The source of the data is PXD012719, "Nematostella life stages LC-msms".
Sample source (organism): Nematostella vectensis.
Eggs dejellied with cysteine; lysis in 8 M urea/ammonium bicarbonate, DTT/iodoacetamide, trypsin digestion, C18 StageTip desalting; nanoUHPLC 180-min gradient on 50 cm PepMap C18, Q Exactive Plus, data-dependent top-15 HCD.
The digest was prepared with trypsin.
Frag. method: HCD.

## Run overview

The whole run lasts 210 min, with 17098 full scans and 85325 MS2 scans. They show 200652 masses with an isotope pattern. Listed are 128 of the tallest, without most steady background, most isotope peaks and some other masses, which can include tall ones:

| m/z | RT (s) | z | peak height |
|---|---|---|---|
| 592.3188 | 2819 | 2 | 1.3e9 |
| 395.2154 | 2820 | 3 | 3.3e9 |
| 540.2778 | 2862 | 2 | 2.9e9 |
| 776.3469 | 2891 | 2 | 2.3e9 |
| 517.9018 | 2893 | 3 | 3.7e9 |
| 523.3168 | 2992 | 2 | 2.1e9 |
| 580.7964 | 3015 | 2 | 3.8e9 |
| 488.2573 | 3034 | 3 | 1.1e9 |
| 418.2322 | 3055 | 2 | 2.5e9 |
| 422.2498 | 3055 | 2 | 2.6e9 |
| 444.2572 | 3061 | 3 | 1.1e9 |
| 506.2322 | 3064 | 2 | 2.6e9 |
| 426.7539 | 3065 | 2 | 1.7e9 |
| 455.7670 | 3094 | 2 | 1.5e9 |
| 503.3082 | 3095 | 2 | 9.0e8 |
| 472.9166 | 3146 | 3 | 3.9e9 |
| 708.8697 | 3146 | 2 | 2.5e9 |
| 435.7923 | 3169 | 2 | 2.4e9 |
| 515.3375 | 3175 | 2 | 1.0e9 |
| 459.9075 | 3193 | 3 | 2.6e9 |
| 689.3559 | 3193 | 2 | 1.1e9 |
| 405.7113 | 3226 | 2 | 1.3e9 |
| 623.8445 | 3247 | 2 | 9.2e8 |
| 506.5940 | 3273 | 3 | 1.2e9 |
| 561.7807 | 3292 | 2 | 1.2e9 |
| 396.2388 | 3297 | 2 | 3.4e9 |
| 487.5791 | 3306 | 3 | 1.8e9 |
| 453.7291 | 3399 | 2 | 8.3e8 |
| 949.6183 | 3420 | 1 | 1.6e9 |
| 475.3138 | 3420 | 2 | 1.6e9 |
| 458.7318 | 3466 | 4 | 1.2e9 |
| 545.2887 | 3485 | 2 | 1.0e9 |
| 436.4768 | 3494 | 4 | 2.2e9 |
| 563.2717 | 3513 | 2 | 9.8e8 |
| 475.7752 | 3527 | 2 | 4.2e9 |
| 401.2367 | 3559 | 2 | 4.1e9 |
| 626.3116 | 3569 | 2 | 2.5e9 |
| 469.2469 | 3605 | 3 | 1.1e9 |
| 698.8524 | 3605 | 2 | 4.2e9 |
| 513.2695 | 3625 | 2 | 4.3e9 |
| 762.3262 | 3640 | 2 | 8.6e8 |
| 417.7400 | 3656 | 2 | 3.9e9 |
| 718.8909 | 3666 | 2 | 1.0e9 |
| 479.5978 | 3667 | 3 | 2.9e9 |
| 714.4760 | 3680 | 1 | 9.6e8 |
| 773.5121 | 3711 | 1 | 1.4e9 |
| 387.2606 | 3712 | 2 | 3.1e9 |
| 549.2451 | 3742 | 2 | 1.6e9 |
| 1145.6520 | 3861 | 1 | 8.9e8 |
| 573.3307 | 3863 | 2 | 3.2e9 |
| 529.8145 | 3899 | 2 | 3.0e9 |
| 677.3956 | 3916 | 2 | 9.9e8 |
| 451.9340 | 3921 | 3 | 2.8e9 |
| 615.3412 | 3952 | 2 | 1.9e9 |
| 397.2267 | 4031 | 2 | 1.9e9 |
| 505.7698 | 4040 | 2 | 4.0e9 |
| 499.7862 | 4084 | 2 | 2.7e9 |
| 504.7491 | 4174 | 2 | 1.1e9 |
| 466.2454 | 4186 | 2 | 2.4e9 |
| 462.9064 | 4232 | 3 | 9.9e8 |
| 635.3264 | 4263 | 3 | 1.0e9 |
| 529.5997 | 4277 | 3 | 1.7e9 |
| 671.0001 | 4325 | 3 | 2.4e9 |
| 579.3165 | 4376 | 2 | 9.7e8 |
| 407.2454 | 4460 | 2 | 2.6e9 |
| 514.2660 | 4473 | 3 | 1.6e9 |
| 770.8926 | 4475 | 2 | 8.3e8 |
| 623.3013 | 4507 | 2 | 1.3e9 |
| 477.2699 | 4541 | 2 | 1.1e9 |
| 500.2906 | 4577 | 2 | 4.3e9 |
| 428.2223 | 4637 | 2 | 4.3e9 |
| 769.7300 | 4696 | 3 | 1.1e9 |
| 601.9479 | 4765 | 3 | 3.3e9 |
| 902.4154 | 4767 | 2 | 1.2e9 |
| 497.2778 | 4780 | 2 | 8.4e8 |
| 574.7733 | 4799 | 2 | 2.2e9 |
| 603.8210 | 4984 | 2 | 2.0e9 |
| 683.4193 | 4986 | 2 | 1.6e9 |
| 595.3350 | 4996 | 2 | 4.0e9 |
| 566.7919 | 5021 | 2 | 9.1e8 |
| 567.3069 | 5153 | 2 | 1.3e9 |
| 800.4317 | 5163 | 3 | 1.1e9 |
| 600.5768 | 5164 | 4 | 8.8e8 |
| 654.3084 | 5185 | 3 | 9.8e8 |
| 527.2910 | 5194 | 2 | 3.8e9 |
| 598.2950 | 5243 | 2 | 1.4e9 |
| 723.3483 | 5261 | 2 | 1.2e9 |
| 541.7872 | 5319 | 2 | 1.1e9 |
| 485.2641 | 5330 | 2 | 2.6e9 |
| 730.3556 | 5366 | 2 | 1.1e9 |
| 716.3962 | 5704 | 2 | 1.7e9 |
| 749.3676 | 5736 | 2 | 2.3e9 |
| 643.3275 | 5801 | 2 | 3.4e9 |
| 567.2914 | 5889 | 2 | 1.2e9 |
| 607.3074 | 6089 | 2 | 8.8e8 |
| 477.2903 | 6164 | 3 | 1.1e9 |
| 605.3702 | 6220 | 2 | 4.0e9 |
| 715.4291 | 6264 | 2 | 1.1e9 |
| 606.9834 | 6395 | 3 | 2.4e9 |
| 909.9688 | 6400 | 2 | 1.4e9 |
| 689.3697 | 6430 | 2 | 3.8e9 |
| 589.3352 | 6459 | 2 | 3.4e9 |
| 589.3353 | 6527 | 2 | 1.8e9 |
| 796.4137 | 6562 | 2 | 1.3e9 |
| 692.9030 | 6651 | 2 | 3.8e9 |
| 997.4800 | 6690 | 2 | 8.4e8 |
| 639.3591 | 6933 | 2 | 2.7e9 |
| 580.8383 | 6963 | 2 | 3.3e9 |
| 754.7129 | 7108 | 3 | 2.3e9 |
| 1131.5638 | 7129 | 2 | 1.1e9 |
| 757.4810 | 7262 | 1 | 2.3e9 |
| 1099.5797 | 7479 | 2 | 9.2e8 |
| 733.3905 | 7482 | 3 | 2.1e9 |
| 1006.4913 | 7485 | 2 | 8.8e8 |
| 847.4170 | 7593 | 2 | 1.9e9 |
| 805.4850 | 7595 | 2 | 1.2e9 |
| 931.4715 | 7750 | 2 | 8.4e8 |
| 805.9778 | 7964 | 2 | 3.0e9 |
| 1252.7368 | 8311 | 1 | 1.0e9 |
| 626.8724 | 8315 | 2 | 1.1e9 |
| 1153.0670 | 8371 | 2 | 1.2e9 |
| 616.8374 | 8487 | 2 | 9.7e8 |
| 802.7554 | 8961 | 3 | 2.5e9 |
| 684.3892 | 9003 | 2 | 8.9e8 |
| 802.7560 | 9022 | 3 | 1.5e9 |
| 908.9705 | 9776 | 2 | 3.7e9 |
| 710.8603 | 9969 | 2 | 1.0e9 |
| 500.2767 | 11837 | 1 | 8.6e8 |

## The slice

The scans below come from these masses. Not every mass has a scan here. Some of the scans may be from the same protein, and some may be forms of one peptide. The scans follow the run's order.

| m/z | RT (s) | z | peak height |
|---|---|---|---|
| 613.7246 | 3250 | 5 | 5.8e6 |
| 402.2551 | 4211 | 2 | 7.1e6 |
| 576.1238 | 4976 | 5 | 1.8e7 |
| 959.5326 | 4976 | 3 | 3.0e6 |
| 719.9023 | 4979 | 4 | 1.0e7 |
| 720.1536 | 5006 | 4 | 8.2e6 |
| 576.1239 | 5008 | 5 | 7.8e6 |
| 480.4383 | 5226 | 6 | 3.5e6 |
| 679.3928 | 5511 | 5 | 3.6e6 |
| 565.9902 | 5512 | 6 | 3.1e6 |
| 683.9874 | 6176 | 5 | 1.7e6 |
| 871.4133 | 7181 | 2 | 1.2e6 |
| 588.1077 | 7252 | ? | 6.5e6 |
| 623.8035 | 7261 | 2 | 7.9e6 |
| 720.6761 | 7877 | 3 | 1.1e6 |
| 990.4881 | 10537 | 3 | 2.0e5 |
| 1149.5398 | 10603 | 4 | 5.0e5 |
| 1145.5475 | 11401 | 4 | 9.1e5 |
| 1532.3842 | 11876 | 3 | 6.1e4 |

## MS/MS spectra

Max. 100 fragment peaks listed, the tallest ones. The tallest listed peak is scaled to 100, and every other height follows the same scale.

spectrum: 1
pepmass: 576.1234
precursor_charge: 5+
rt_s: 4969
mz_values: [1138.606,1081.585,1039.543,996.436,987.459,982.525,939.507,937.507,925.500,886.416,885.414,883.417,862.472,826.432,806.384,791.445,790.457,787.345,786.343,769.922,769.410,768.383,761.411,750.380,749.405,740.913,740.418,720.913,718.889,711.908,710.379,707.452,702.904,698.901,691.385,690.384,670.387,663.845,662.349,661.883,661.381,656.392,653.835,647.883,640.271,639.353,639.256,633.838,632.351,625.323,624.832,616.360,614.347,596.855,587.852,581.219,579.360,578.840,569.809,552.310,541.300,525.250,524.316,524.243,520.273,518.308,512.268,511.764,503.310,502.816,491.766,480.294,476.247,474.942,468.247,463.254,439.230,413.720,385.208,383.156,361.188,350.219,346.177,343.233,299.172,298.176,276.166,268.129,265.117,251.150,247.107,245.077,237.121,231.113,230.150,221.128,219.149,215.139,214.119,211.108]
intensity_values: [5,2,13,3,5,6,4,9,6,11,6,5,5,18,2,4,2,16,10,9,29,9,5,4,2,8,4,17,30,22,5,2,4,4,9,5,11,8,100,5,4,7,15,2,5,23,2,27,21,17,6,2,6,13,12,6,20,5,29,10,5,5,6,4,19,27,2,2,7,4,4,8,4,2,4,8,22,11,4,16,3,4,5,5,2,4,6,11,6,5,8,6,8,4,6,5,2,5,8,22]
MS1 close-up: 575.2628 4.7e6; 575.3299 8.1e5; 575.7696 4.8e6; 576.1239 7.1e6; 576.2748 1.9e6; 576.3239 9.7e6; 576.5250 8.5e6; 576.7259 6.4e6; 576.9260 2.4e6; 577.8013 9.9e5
Plausible peptides:
  TKLHVKPSISTFTLGQVNVH(cam)NPFVR | probable
From: Vitellogenin (NEMVEDRAFT_v1g205229, A7S177)
Ions assigned:
214.12 → internal VN
215.14 → internal TL
230.15 → b2
251.15 → internal LH
298.18 → internal PSI
299.17 → internal LGQ
343.23 → b3
350.22 → internal LHV
385.21 → internal PSIS
413.72 → y6^2+
463.25 → y7^2+
480.29 → b4
502.82 → b9^2+
511.76 → y8-NH3^2+
512.27 → y8-NH3^2+ isotope
518.31 → y4
520.27 → y8^2+
569.81 → y9^2+
579.36 → b5
587.85 → b11-H2O^2+
596.86 → b11^2+
625.32 → y10-NH3^2+
632.35 → y5
633.84 → y10^2+
653.84 → y11-NH3^2+
661.38 → b12-H2O^2+
661.88 → b12-NH3^2+
662.35 → y11^2+
670.39 → b12^2+
707.45 → b6
710.38 → y12-NH3^2+
711.91 → b13-H2O^2+
718.89 → y12^2+
720.91 → b13^2+
769.41 → y13^2+
826.43 → y6
925.50 → y7
1039.54 → y8
1138.61 → y9

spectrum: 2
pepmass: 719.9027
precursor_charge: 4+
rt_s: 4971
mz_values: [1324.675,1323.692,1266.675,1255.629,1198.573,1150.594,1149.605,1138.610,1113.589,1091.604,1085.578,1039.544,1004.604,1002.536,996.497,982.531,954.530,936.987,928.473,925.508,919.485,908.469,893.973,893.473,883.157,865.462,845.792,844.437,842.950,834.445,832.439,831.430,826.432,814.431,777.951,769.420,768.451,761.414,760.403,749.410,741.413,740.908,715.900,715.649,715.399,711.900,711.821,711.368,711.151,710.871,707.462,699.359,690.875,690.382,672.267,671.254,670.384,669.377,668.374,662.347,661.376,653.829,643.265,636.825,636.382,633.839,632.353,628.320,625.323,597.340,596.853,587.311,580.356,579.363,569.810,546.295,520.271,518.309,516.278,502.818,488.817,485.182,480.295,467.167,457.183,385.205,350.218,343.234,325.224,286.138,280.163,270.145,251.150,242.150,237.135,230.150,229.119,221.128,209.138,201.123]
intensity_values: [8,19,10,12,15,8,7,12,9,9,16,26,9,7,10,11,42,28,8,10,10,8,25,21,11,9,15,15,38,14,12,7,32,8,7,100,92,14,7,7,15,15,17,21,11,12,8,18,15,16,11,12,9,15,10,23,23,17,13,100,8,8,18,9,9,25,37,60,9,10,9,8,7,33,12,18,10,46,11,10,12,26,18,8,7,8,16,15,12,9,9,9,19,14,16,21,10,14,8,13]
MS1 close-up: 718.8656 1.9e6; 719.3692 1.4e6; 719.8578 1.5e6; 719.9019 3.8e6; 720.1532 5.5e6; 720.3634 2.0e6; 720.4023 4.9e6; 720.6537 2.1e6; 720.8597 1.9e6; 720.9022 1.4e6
Same neutral mass as scan 1, at another charge and at about the same time. The peaks in common include scan 1's y7, y8, y8^2+, y9, y9^2+, y10^2+, y11^2+ and y13^2+.
Plausible peptides:
  TKLHVKPSISTFTLGQVNVH(cam)NPFVR | favoured
From: Vitellogenin (NEMVEDRAFT_v1g205229, A7S177), if the peptide is right
Ions assigned:
201.12 → internal SI
209.14 → internal HV-CO
230.15 → b2
237.14 → internal HV
251.15 → internal LH
325.22 → b3-H2O
343.23 → b3
350.22 → internal LHV
480.30 → b4
502.82 → b9^2+
518.31 → y4
520.27 → y8^2+
569.81 → y9^2+
579.36 → b5
596.85 → b11^2+
625.32 → y10-NH3^2+
632.35 → y5
633.84 → y10^2+
653.83 → y11-NH3^2+
661.38 → b12-H2O^2+
662.35 → y11^2+
670.38 → b12^2+
707.46 → b6
711.90 → b13-H2O^2+
715.40 → precursor-H2O^4+
715.65 → precursor-NH3^4+
715.90 → precursor-NH3^4+ isotope
760.40 → y13-H2O^2+
768.45 → b14-H2O^2+
769.42 → y13^2+
826.43 → y6
834.45 → y14-NH3^2+
842.95 → y14^2+
883.16 → y23^3+
893.47 → y15^2+
893.97 → y15^2+ isotope
908.47 → y7-NH3
925.51 → y7
928.47 → y16-NH3^2+
936.99 → y16^2+
1039.54 → y8
1085.58 → y19^2+
1138.61 → y9
1149.61 → y20^2+
1266.68 → y10
1323.69 → y11

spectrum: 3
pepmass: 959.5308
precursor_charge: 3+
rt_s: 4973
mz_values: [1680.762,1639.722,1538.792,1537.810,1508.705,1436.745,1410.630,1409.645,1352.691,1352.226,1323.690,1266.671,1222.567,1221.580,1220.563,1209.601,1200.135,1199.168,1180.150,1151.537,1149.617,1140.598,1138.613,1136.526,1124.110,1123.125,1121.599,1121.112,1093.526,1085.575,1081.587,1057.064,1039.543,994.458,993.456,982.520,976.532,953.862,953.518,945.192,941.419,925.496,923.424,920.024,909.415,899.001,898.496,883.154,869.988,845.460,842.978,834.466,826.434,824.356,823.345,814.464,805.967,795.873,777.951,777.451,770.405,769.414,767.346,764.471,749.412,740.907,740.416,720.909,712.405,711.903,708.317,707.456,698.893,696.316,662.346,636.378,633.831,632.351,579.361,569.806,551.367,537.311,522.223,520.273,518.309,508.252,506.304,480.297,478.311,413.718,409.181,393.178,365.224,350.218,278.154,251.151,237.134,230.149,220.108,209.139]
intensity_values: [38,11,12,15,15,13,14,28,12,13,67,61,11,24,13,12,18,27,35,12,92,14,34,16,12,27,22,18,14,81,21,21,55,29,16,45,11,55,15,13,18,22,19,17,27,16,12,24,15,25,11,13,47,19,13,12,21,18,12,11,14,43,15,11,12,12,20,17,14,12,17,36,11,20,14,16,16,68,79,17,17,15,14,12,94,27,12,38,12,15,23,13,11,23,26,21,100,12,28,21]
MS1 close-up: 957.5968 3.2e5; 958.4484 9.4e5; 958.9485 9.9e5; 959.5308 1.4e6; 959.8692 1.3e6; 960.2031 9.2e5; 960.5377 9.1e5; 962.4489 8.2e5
The same neutral mass as scan 1, in a different charge state and at about the same time. The peaks in common include that scan's y7, y8, y8^2+, y9, y9^2+, y10^2+, y11^2+ and y13^2+.
Plausible peptides:
  TKLHVKPSISTFTLGQVNVH(cam)NPFVR | favoured
From: Vitellogenin (NEMVEDRAFT_v1g205229, A7S177), if the peptide is right
Ions assigned:
209.14 → internal HV-CO
230.15 → b2
237.13 → internal HV
251.15 → internal LH
350.22 → internal LHV
413.72 → y6^2+
478.31 → internal KLHV
480.30 → b4
518.31 → y4
520.27 → y8^2+
551.37 → a5
569.81 → y9^2+
579.36 → b5
632.35 → y5
633.83 → y10^2+
662.35 → y11^2+
707.46 → b6
711.90 → b13-H2O^2+
712.41 → b13-NH3^2+
720.91 → b13^2+
769.41 → y13^2+
777.45 → b14^2+
777.95 → b14^2+ isotope
805.97 → b15^2+
826.43 → y6
845.46 → y22^3+
869.99 → b16^2+
883.15 → y23^3+
925.50 → y7
953.52 → precursor-H2O^3+
953.86 → precursor-NH3^3+
1039.54 → y8
1085.58 → y19^2+
1121.60 → y9-NH3
1123.13 → b20^2+
1138.61 → y9
1140.60 → y20-H2O^2+
1149.62 → y20^2+
1180.15 → b21^2+
1199.17 → y21^2+
1266.67 → y10
1323.69 → y11
1537.81 → y13

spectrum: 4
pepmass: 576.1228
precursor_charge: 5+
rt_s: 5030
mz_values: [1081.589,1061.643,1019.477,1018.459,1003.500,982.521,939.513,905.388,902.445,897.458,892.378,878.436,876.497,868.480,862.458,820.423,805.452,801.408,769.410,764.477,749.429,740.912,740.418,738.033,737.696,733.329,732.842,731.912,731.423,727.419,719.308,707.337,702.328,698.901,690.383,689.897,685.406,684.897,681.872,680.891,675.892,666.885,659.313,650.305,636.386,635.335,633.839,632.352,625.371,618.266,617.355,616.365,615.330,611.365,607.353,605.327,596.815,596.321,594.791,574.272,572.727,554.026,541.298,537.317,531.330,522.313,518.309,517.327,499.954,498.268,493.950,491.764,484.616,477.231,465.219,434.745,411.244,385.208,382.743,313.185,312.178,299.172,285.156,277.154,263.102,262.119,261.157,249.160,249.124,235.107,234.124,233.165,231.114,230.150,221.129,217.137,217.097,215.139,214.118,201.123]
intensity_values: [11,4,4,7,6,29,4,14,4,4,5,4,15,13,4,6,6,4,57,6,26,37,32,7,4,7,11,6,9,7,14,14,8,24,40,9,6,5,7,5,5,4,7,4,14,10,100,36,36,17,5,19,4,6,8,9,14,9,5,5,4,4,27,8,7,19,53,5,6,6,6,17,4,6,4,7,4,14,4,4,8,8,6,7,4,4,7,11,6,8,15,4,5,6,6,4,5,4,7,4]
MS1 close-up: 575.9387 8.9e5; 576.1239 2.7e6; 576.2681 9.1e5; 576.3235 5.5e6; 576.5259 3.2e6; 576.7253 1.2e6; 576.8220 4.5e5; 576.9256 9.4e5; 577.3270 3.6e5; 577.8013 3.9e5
The same precursor as scan 1. A modification may sit on another residue here, which would move the fragments between the two sites. The peaks in common include that scan's b2, y4 and y5.
Plausible peptides:
  TKLH(cam)VKPSISTFTLGQVNVHNPFVR | uncertain
  (cam)-TKLHVKPSISTFTLGQVNVHNPFVR | outside chance
  TK(cam)LHVKPSISTFTLGQVNVHNPFVR | outside chance
The peaks do not settle the modification site.
From: Vitellogenin (NEMVEDRAFT_v1g205229, A7S177), if the peptide is right
Ions assigned, taking the likeliest candidate:
201.12 → internal SI
214.12 → internal VN
215.14 → internal TL
221.13 → internal TF-CO
230.15 → b2
231.11 → internal TF-H2O
249.12 → internal TF
285.16 → internal GQV
299.17 → internal LGQ
313.19 → internal KPS
382.74 → b6^2+
385.21 → y6^2+
434.75 → y7^2+
465.22 → internal NVHN
491.76 → y8^2+
499.95 → b13^3+
518.31 → y4
531.33 → b9^2+
537.32 → b4
541.30 → y9^2+
596.82 → y10-NH3^2+
605.33 → y10^2+
615.33 → y5-NH3
616.37 → b11-H2O^2+
625.37 → b11^2+
632.35 → y5
633.84 → y11^2+
636.39 → b5
681.87 → y12-NH3^2+
689.90 → b12-H2O^2+
690.38 → y12^2+
698.90 → b12^2+
740.42 → b13-H2O^2+
740.91 → y13^2+
749.43 → b13^2+
764.48 → b6
769.41 → y6
868.48 → y7
982.52 → y8
1061.64 → b9
1081.59 → y9

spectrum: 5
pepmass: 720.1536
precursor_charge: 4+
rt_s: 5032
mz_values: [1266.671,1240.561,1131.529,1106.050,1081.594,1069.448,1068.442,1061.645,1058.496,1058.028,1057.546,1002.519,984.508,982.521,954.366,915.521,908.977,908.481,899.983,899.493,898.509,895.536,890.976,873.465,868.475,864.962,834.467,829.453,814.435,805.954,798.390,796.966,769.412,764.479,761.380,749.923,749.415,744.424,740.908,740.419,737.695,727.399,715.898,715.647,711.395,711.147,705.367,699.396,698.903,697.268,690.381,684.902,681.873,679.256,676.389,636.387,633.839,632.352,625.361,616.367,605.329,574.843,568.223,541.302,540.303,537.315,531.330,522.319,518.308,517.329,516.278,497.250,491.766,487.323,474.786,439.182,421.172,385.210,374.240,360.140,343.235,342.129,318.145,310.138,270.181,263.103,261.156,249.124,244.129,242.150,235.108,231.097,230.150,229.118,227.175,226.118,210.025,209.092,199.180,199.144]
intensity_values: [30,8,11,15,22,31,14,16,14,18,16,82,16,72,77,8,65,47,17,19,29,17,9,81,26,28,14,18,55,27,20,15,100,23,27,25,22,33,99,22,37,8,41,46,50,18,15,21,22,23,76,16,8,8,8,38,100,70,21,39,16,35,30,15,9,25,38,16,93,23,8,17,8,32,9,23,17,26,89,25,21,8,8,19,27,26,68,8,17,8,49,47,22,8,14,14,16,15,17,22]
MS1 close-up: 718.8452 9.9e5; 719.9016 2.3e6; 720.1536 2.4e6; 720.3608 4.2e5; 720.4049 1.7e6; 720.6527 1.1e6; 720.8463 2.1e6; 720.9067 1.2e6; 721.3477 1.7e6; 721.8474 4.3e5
Plausible peptides:
  TKLHVK(cm)PSISTFTLGQVNVHNPFVR | outside chance
From: Vitellogenin (NEMVEDRAFT_v1g205229, A7S177), if the peptide is right
Ions assigned:
230.15 → b2
343.24 → b3
385.21 → y6^2+
491.77 → y8^2+
518.31 → y4
541.30 → y9^2+
605.33 → y10^2+
632.35 → y5
633.84 → y11^2+
681.87 → y12-NH3^2+
690.38 → y12^2+
699.40 → b12^2+
715.65 → precursor-H2O^4+
715.90 → precursor-NH3^4+
740.91 → y13^2+
749.42 → b20^3+
749.92 → b13^2+
769.41 → y6
814.44 → y14^2+
864.96 → y15^2+
868.48 → y7
908.48 → y16^2+
908.98 → y16^2+ isotope
982.52 → y8
1081.59 → y9
1266.67 → y11

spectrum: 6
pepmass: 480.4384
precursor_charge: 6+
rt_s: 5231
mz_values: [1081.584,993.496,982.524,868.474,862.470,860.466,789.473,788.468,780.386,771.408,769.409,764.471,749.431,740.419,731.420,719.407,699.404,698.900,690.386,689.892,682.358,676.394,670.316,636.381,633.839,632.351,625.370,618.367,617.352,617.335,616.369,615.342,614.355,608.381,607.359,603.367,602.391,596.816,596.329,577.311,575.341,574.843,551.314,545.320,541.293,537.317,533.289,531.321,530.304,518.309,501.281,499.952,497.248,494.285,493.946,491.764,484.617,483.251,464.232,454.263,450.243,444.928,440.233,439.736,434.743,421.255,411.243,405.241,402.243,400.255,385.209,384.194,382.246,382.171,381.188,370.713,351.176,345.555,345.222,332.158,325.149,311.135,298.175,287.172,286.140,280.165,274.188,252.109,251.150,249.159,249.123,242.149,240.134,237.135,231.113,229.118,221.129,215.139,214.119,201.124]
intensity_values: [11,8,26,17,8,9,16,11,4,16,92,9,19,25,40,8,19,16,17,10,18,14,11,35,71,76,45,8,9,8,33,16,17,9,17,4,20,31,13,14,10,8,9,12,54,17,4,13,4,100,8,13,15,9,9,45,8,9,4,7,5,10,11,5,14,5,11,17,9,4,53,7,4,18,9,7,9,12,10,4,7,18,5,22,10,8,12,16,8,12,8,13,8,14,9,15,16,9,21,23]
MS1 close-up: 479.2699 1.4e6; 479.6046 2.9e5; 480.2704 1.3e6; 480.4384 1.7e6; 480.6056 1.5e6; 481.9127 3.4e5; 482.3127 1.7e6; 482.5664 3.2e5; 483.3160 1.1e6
Plausible peptides:
  TKLHVK(cm)PSISTFTLGQVNVHNPFVR | outside chance
  TK(cm)LHVKPSISTFTLGQVNVHNPFVR | outside chance
The peaks do not settle the modification site.
From: Vitellogenin (NEMVEDRAFT_v1g205229, A7S177), if the peptide is right
Ions assigned, taking the likeliest candidate:
201.12 → internal SI
214.12 → internal VN
215.14 → internal TL
221.13 → internal TF-CO
231.11 → internal TF-H2O
237.14 → internal HV
249.12 → internal TF
251.15 → internal LH
252.11 → internal HN
274.19 → y2
280.17 → internal PSI-H2O
298.18 → internal PSI
351.18 → internal NVH
385.21 → y6^2+
421.26 → y3
434.74 → y7^2+
450.24 → internal VNVH
483.25 → y8-NH3^2+
491.76 → y8^2+
501.28 → y4-NH3
518.31 → y4
541.29 → y9^2+
575.34 → b10^2+
596.82 → y10-NH3^2+
617.35 → b11-NH3^2+
632.35 → y5
633.84 → y11^2+
690.39 → y12^2+
769.41 → y6
868.47 → y7
982.52 → y8
1081.58 → y9

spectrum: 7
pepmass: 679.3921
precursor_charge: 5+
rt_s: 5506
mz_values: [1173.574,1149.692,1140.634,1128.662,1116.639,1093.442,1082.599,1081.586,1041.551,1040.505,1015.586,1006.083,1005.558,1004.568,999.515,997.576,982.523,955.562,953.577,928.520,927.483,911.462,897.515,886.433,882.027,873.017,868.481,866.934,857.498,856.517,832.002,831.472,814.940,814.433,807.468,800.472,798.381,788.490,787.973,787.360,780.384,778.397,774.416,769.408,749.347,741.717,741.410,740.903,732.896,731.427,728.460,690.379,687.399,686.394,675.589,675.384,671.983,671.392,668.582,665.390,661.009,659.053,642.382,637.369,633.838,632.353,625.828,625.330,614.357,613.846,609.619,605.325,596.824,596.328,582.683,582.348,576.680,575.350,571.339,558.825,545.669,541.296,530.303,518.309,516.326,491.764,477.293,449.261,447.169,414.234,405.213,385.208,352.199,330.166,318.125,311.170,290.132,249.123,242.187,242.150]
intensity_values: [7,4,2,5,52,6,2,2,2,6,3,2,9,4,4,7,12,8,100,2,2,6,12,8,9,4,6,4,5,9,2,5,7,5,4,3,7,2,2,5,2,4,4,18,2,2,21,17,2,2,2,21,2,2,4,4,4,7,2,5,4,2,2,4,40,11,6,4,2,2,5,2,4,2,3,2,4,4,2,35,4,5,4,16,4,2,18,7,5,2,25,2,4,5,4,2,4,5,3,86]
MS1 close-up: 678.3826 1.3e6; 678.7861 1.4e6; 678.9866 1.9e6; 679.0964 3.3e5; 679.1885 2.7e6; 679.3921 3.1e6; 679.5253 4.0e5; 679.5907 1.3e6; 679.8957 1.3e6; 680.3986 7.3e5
Plausible peptides:
  LDTLKTKLHVKPSISTFTLGQVNVHNPFVR selected as M+3 | secure
From: Vitellogenin (NEMVEDRAFT_v1g205229, A7S177)
Ions assigned:
330.17 → b3
385.21 → y6^2+
491.76 → y8^2+
518.31 → y4
541.30 → y9^2+
571.34 → b5
575.35 → b10^2+
596.82 → y10-NH3^2+
605.33 → y10^2+
625.33 → y11-NH3^2+
625.83 → y11-NH3^2+ isotope
632.35 → y5
633.84 → y11^2+
637.37 → b17^3+
675.38 → precursor-NH3^5+
675.59 → precursor-NH3^5+ isotope
690.38 → y12^2+
740.90 → y13^2+
741.41 → y13^2+ isotope
769.41 → y6
787.97 → b14^2+
800.47 → b7
814.43 → y14^2+
814.94 → y14^2+ isotope
868.48 → y7
873.02 → b16-H2O^2+
882.03 → b16^2+
955.56 → b17^2+
982.52 → y8
997.58 → b18-NH3^2+
999.52 → y18-H2O^2+
1006.08 → b18^2+
1081.59 → y9
1082.60 → y9 isotope
1149.69 → b10

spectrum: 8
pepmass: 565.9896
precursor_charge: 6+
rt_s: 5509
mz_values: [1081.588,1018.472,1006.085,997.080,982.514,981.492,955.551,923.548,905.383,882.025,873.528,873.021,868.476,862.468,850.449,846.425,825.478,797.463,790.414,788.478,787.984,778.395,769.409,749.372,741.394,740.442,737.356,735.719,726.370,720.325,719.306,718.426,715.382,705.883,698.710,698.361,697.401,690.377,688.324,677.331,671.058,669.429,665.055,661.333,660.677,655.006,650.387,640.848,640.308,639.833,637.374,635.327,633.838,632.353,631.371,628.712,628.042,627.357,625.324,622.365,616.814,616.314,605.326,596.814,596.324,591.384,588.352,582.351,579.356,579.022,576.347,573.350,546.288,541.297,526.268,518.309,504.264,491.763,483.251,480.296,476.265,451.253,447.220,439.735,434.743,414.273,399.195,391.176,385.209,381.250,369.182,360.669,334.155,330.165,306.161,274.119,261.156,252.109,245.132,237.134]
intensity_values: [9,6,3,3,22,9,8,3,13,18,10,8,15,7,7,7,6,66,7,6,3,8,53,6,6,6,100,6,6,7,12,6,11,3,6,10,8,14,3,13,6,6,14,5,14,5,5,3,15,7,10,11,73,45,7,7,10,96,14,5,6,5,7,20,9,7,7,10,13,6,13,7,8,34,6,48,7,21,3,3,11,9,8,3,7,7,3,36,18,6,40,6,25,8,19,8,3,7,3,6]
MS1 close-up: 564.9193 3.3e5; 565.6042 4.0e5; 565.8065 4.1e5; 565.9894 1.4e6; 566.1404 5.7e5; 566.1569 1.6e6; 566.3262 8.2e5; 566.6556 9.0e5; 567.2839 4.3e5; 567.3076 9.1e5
Plausible peptides:
  LDTLKTKLHVKPSISTFTLGQVNVHNPFVR selected as M+1 | probable
From: Vitellogenin (NEMVEDRAFT_v1g205229, A7S177)
Ions assigned:
330.17 → b3
385.21 → y6^2+
434.74 → y7^2+
480.30 → internal TKLH
483.25 → y8-NH3^2+
491.76 → y8^2+
518.31 → y4
541.30 → y9^2+
588.35 → b16^3+
596.81 → y10-NH3^2+
605.33 → y10^2+
625.32 → y11-NH3^2+
632.35 → y5
633.84 → y11^2+
637.37 → b17^3+
671.06 → b18^3+
690.38 → y12^2+
769.41 → y6
787.98 → b14^2+
868.48 → y7
873.02 → b16-H2O^2+
873.53 → b16-H2O^2+ isotope
882.03 → b16^2+
955.55 → b17^2+
982.51 → y8
997.08 → b18-H2O^2+
1006.09 → b18^2+
1081.59 → y9

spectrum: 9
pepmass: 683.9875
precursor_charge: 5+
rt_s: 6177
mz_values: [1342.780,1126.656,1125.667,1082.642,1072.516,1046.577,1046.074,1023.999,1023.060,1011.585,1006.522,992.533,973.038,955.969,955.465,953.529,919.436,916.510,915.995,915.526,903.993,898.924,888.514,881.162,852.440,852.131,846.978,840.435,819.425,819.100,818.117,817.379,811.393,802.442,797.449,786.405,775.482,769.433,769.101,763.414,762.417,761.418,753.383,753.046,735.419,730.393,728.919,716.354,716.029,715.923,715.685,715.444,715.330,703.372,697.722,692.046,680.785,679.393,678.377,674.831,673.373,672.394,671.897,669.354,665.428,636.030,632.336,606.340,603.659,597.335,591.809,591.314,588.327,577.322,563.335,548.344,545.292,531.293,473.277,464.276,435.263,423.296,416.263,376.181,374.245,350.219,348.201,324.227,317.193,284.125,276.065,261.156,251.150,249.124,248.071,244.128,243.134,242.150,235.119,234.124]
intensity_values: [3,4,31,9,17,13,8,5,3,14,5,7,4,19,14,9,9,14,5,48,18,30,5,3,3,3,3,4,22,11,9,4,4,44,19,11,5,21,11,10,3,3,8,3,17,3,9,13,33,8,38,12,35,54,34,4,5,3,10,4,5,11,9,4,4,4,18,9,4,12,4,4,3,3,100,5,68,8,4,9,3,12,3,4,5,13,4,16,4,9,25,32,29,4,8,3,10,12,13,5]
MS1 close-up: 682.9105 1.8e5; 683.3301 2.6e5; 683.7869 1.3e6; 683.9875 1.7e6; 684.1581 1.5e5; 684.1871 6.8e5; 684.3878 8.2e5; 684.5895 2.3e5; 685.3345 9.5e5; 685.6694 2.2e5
Plausible peptides:
  LHVKPSISTFTLGQVNVHNPFVRVGVLVDNK selected as M+1 | secure
From: Vitellogenin (NEMVEDRAFT_v1g205229, A7S177)
Ions assigned:
244.13 → y2-NH3
251.15 → b2
261.16 → y2
350.22 → b3
376.18 → y3
473.28 → b9-H2O^2+
588.33 → y5
597.34 → b11-H2O^2+
606.34 → b11^2+
636.03 → y17^3+
671.90 → y12^2+
672.39 → y12^2+ isotope
697.72 → y19^3+
728.92 → y13^2+
735.42 → y20^3+
769.10 → y21^3+
769.43 → y21^3+ isotope
775.48 → b7
797.45 → y14^2+
818.12 → y22^3+
846.98 → y15^2+
903.99 → y16^2+
953.53 → y17^2+
1046.07 → y19^2+
1046.58 → y19^2+ isotope
1342.78 → y12

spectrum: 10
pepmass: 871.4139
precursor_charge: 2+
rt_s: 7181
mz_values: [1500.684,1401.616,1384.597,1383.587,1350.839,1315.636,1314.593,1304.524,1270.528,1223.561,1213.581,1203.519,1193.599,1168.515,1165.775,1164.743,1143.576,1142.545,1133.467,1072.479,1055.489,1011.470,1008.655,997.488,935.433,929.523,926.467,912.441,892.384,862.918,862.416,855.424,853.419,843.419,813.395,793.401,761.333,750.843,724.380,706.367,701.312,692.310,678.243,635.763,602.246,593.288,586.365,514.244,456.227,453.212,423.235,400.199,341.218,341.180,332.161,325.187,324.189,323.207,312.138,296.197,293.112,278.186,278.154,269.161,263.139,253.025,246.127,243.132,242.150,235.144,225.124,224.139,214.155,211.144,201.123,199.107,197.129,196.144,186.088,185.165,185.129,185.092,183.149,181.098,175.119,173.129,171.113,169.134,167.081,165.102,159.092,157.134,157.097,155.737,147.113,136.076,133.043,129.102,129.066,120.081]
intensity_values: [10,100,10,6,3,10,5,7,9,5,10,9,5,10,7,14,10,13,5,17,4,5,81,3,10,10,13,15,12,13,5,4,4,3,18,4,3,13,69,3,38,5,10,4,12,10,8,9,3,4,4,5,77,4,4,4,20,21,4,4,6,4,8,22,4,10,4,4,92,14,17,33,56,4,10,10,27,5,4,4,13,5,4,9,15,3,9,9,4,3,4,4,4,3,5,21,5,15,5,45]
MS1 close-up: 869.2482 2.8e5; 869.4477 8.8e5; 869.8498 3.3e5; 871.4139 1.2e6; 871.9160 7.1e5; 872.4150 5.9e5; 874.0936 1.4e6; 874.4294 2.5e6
Plausible peptides:
  QLVPTMC(cam)GMPLNMHL | secure
From: Vitellogenin (NEMVEDRAFT_v1g205229, A7S177)
Ions assigned:
133.04 → imm C(cam)
169.13 → internal VP-CO
171.11 → internal PT-CO
181.10 → internal PT-H2O
183.15 → internal PL-CO
197.13 → internal VP
199.11 → internal PT
211.14 → internal PL
214.16 → a2
224.14 → b2-H2O
225.12 → b2-NH3
242.15 → b2
269.16 → y2
323.21 → b3-H2O
324.19 → b3-NH3
325.19 → internal PLN
341.22 → b3
400.20 → y3
456.23 → internal MPLN
514.24 → y4
593.29 → internal PLNMH
678.24 → internal PTMC(cam)GM
692.31 → y12-H2O^2+
701.31 → y12^2+
724.38 → y6
750.84 → y13^2+
855.42 → y7
862.42 → precursor-H2O^2+
912.44 → y8
1072.48 → y9
1203.52 → y10
1384.60 → y12-NH3
1401.62 → y12
1500.68 → y13

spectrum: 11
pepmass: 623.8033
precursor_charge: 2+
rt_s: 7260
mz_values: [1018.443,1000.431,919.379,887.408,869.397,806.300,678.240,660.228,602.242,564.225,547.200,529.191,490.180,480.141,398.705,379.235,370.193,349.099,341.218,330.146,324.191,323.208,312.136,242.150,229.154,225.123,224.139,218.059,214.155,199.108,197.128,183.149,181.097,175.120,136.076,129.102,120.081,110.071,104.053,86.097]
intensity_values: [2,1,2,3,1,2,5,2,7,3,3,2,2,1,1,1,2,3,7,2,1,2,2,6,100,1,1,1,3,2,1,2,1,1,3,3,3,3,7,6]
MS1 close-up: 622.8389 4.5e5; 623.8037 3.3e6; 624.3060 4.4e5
Relative to scan 10, the neutral mass is about 495.22 Da lighter. Shared peaks include scan 10's b2 and b3. Shifted by that mass: scan 10's y6 to 229.15 (y2 here).
Plausible peptides:
  QLVPTMC(cam)GMPL | favoured
From: Vitellogenin (NEMVEDRAFT_v1g205229, A7S177), if the peptide is right
Ions assigned:
86.10 → imm L/I
104.05 → imm M
181.10 → internal PT-H2O
197.13 → internal VP
199.11 → internal PT
214.16 → a2
218.06 → internal C(cam)G
224.14 → b2-H2O
225.12 → b2-NH3
229.15 → y2
242.15 → b2
312.14 → internal PTM-H2O
323.21 → b3-H2O
324.19 → b3-NH3
330.15 → internal PTM
341.22 → b3
349.10 → internal MC(cam)G
480.14 → internal MC(cam)GM
490.18 → internal PTMC(cam)
547.20 → internal PTMC(cam)G
678.24 → internal PTMC(cam)GM
869.40 → b8-H2O
887.41 → b8
1000.43 → b9-H2O
1018.44 → b9

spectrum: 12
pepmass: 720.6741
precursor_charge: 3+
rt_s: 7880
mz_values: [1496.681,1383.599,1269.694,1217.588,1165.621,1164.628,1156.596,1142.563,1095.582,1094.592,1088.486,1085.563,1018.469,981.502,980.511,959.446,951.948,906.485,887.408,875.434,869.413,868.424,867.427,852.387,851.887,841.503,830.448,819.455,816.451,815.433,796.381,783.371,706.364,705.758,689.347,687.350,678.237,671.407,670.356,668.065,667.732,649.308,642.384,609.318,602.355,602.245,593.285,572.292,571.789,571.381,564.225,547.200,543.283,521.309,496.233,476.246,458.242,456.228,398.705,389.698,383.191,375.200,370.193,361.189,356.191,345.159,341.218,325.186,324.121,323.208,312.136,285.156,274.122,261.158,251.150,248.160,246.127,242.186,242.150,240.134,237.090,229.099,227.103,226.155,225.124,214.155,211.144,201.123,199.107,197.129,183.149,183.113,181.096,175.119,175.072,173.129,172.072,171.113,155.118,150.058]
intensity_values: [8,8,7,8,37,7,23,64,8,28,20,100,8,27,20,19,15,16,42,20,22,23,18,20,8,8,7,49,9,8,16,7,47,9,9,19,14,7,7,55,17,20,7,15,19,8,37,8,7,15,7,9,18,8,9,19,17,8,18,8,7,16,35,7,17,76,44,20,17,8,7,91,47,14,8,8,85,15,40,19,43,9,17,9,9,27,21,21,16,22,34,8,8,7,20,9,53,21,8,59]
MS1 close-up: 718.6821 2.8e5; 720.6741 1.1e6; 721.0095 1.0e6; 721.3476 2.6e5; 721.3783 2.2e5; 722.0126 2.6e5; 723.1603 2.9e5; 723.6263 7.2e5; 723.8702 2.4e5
Compared with scan 10, the neutral mass is about 418.19 Da heavier. Recurring here: that scan's b2 and b3. Shifted by that mass: that scan's y2 to 687.35 (y6 here), y6 to 1142.56 (y10 here).
Plausible peptides:
  QLVPTMC(cam)GMPLNMHLISSM | secure
From: Vitellogenin (NEMVEDRAFT_v1g205229, A7S177)
Ions assigned:
150.06 → y1
214.16 → a2
225.12 → b2-NH3
237.09 → y2
242.15 → b2
323.21 → b3-H2O
324.12 → y3
341.22 → b3
521.31 → b5-H2O
571.79 → y10^2+
572.29 → y10^2+ isotope
670.36 → b6
687.35 → y6
869.41 → b8-H2O
887.41 → b8
1142.56 → y10

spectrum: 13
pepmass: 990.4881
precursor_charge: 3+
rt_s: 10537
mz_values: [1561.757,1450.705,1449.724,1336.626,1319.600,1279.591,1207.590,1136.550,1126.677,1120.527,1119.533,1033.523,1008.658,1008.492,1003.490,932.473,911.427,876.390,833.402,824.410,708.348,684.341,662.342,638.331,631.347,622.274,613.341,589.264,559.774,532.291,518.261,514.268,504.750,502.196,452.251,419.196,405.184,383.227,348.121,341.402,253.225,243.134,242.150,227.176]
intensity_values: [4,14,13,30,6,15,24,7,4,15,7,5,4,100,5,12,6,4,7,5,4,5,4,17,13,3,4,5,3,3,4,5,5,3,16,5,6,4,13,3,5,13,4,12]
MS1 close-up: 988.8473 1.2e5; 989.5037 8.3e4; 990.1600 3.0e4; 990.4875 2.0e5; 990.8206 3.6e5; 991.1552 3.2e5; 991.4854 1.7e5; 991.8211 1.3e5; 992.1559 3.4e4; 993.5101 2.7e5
Plausible peptides:
  LISSMVSDVTMDLQIEAQPSWWSFAK | secure
From: Vitellogenin (NEMVEDRAFT_v1g205229, A7S177)
Ions assigned:
227.18 → b2
242.15 → internal LQ
243.13 → internal IE
348.12 → internal TMD
383.23 → b4-H2O
405.18 → internal SSMV
419.20 → internal ISSM
452.25 → y4
504.75 → y8^2+
514.27 → b5-H2O
559.77 → y9-H2O^2+
613.34 → b6-H2O
631.35 → b6
638.33 → y5
824.41 → y6
833.40 → b8
932.47 → b9
1008.49 → y8
1033.52 → b10
1119.53 → y9-NH3
1136.55 → y9
1207.59 → y10
1279.59 → b12
1319.60 → y11-NH3
1336.63 → y11
1449.72 → y12

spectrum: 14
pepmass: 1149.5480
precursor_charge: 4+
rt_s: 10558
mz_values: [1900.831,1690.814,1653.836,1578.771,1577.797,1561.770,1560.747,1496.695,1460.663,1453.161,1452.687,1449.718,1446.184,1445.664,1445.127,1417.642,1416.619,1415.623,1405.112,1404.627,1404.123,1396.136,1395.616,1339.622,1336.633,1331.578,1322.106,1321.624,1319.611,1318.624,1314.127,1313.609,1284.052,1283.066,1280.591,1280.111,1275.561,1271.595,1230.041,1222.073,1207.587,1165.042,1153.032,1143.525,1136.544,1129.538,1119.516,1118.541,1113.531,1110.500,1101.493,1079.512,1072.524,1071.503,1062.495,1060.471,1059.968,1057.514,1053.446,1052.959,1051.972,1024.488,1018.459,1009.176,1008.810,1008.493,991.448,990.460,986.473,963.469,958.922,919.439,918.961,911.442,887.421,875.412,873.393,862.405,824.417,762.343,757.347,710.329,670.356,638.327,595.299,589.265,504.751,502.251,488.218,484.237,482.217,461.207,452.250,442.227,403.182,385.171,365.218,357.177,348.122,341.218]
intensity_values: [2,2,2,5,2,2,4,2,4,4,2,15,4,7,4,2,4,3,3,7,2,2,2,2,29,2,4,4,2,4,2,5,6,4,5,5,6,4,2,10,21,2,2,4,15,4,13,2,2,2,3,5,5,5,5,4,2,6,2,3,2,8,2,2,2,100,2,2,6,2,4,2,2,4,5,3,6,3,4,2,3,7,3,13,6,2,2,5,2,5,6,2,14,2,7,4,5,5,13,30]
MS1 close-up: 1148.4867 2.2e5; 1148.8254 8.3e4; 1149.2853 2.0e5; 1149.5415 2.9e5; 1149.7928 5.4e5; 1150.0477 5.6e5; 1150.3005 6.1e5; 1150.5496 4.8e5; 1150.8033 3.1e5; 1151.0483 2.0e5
Against scan 13, this peptide measures about 1625.72 Da heavier. Recurring here: scan 13's y5, y6, y8, y8^2+, y9, y10, y11 and y12.
Plausible peptides:
  QLVPTMC(cam)GMPLNMHLISSMVSDVTM(ox)DLQIEAQPSWWSFAK | probable
  QLVPTMC(cam)GMPLNMHLISSM(ox)VSDVTMDLQIEAQPSWWSFAK | outside chance
The peaks do not settle the modification site.
From: Vitellogenin (NEMVEDRAFT_v1g205229, A7S177)
Ions assigned, taking the likeliest candidate:
341.22 → b3
357.18 → internal DLQ
365.22 → y3
403.18 → internal SDVT
442.23 → internal QIEA
452.25 → y4
504.75 → y8^2+
595.30 → y10-H2O^2+
638.33 → y5
670.36 → b6
824.42 → y6
862.41 → b15^2+
887.42 → b8
911.44 → y7
918.96 → b16^2+
990.46 → a9
991.45 → y8-NH3
1008.49 → y8
1018.46 → b9
1062.50 → b19-H2O^2+
1071.50 → b19^2+
1118.54 → y9-H2O
1119.52 → y9-NH3
1136.54 → y9
1207.59 → y10
1222.07 → b22^2+
1271.60 → b23^2+
1313.61 → b24-NH3^2+
1318.62 → y11-H2O
1319.61 → y11-NH3
1322.11 → b24^2+
1336.63 → y11
1449.72 → y12
1453.16 → b26^2+
1560.75 → y13-NH3
1561.77 → y27^2+
1577.80 → y13

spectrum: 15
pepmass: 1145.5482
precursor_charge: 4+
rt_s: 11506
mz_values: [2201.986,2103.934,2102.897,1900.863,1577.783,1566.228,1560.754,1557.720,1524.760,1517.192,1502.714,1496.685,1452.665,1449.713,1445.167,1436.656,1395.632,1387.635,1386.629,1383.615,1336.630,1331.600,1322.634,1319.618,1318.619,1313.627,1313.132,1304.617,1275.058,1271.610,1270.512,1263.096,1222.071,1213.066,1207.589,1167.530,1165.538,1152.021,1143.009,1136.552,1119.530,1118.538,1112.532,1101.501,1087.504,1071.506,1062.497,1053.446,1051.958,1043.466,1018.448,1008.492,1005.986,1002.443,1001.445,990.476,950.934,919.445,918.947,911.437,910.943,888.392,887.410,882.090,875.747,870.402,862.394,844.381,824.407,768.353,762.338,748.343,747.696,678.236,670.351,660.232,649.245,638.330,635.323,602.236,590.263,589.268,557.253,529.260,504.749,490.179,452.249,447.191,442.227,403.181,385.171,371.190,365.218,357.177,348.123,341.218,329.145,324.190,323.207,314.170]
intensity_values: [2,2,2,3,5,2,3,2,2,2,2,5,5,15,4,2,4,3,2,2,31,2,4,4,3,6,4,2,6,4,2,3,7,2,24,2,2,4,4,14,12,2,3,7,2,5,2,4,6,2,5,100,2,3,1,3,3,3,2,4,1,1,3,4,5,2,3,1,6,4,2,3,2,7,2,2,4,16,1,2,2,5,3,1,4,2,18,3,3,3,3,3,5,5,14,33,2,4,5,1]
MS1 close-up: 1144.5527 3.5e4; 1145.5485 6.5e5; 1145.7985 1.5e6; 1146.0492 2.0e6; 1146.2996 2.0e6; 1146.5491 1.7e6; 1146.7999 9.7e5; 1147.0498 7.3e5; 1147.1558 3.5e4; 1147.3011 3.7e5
Compared with scan 14, this peptide measures about 16.00 Da lighter. The peaks in common include that scan's y7, y8, y8^2+, y9, y10, y11, y12 and y13. Shifted by that mass, divided by the ion's charge: scan 14's b26^2+ to 1445.17.
Plausible peptides:
  QLVPTMC(cam)GMPLNMHLISSMVSDVTMDLQIEAQPSWWSFAK | secure
From: Vitellogenin (NEMVEDRAFT_v1g205229, A7S177)
Ions assigned:
314.17 → internal IEA
323.21 → b3-H2O
324.19 → b3-NH3
329.15 → internal EAQ
341.22 → b3
348.12 → internal TMD
357.18 → internal DLQ
365.22 → y3
371.19 → internal QIE
403.18 → internal SDVT
442.23 → internal QIEA
447.19 → internal DVTM
452.25 → y4
490.18 → internal PTMC(cam)
504.75 → y8^2+
557.25 → internal PSWW
638.33 → y5
670.35 → b6
678.24 → internal PTMC(cam)GM
824.41 → y6
887.41 → b8
911.44 → y7
918.95 → b16^2+
919.45 → b16^2+ isotope
990.48 → y8-H2O
1005.99 → b18^2+
1008.49 → y8
1018.45 → b9
1062.50 → b19-H2O^2+
1071.51 → b19^2+
1112.53 → b20-NH3^2+
1118.54 → y9-H2O
1119.53 → y9-NH3
1136.55 → y9
1207.59 → y10
1213.07 → b22-H2O^2+
1222.07 → b22^2+
1263.10 → b23-NH3^2+
1271.61 → b23^2+
1313.13 → b24-H2O^2+
1313.63 → b24-H2O^2+ isotope
1318.62 → y11-H2O
1319.62 → y11-H2O isotope
1336.63 → y11
1387.64 → b25^2+
1436.66 → b26-NH3^2+
1445.17 → b26^2+
1449.71 → y12
1560.75 → y13-NH3
1577.78 → y13

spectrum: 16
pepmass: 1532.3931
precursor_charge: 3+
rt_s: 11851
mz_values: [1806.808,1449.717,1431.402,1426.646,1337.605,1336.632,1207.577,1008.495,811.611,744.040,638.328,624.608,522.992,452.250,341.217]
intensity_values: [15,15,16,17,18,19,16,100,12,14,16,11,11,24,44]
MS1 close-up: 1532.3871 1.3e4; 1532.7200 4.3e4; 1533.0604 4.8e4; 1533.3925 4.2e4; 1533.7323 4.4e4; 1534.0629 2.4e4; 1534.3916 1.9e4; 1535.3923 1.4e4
Plausible peptides:
  QLVPTMC(cam)GM(ox)PLNMHLISSMVSDVTMDLQIEAQPSWWSFAK | outside chance
  QLVPTM(ox)C(cam)GMPLNMHLISSMVSDVTMDLQIEAQPSWWSFAK | outside chance
  QLVPTMC(cam)GMPLNMHLISSMVSDVTM(ox)DLQIEAQPSWWSFAK | outside chance
  QLVPTMC(cam)GMPLNMHLISSM(ox)VSDVTMDLQIEAQPSWWSFAK | outside chance
The peaks do not settle the modification site.
From: Vitellogenin (NEMVEDRAFT_v1g205229, A7S177), if the peptide is right
Ions assigned, taking the likeliest candidate:
341.22 → b3
452.25 → y4
638.33 → y5
1008.50 → y8
1336.63 → y11
1449.72 → y12

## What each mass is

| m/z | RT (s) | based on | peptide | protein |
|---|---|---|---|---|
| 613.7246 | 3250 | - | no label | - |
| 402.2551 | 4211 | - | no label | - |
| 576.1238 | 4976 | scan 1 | TKLHVKPSISTFTLGQVNVH(cam)NPFVR | Vitellogenin (A7S177) |
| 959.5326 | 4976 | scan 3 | TKLHVKPSISTFTLGQVNVH(cam)NPFVR (uncertain) | Vitellogenin (A7S177), if the peptide is right |
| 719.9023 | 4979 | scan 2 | TKLHVKPSISTFTLGQVNVH(cam)NPFVR (uncertain) | Vitellogenin (A7S177), if the peptide is right |
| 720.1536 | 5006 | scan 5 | TKLHVK(cm)PSISTFTLGQVNVHNPFVR (only a guess) | Vitellogenin (A7S177), if the peptide is right |
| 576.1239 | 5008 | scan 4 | TKLH(cam)VKPSISTFTLGQVNVHNPFVR (uncertain) | Vitellogenin (A7S177), if the peptide is right |
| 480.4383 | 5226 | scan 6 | TKLHVK(cm)PSISTFTLGQVNVHNPFVR (only a guess) | Vitellogenin (A7S177), if the peptide is right |
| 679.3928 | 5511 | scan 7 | LDTLKTKLHVKPSISTFTLGQVNVHNPFVR selected as M+3 | Vitellogenin (A7S177) |
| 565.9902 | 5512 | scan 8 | LDTLKTKLHVKPSISTFTLGQVNVHNPFVR selected as M+1 | Vitellogenin (A7S177) |
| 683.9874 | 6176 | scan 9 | LHVKPSISTFTLGQVNVHNPFVRVGVLVDNK selected as M+1 | Vitellogenin (A7S177) |
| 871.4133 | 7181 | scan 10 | QLVPTMC(cam)GMPLNMHL | Vitellogenin (A7S177) |
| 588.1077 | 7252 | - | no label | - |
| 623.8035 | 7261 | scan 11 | QLVPTMC(cam)GMPL (uncertain) | Vitellogenin (A7S177), if the peptide is right |
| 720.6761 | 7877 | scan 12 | QLVPTMC(cam)GMPLNMHLISSM | Vitellogenin (A7S177) |
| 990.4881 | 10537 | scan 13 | LISSMVSDVTMDLQIEAQPSWWSFAK | Vitellogenin (A7S177) |
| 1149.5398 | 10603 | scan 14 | QLVPTMC(cam)GMPLNMHLISSMVSDVTM(ox)DLQIEAQPSWWSFAK (site uncertain) | Vitellogenin (A7S177) |
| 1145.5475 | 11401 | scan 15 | QLVPTMC(cam)GMPLNMHLISSMVSDVTMDLQIEAQPSWWSFAK | Vitellogenin (A7S177) |
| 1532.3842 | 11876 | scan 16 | QLVPTMC(cam)GM(ox)PLNMHLISSMVSDVTMDLQIEAQPSWWSFAK (only a guess) | Vitellogenin (A7S177), if the peptide is right |

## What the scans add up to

- Scans 1, 7, 8, 9, 10, 12, 13, 14 and 15: 7 peptides of Vitellogenin (NEMVEDRAFT_v1g205229, A7S177). These scans cover residues 909-986 of its 1488 residues. Scans 2, 3, 4, 5, 6, 11 and 16 may belong here too.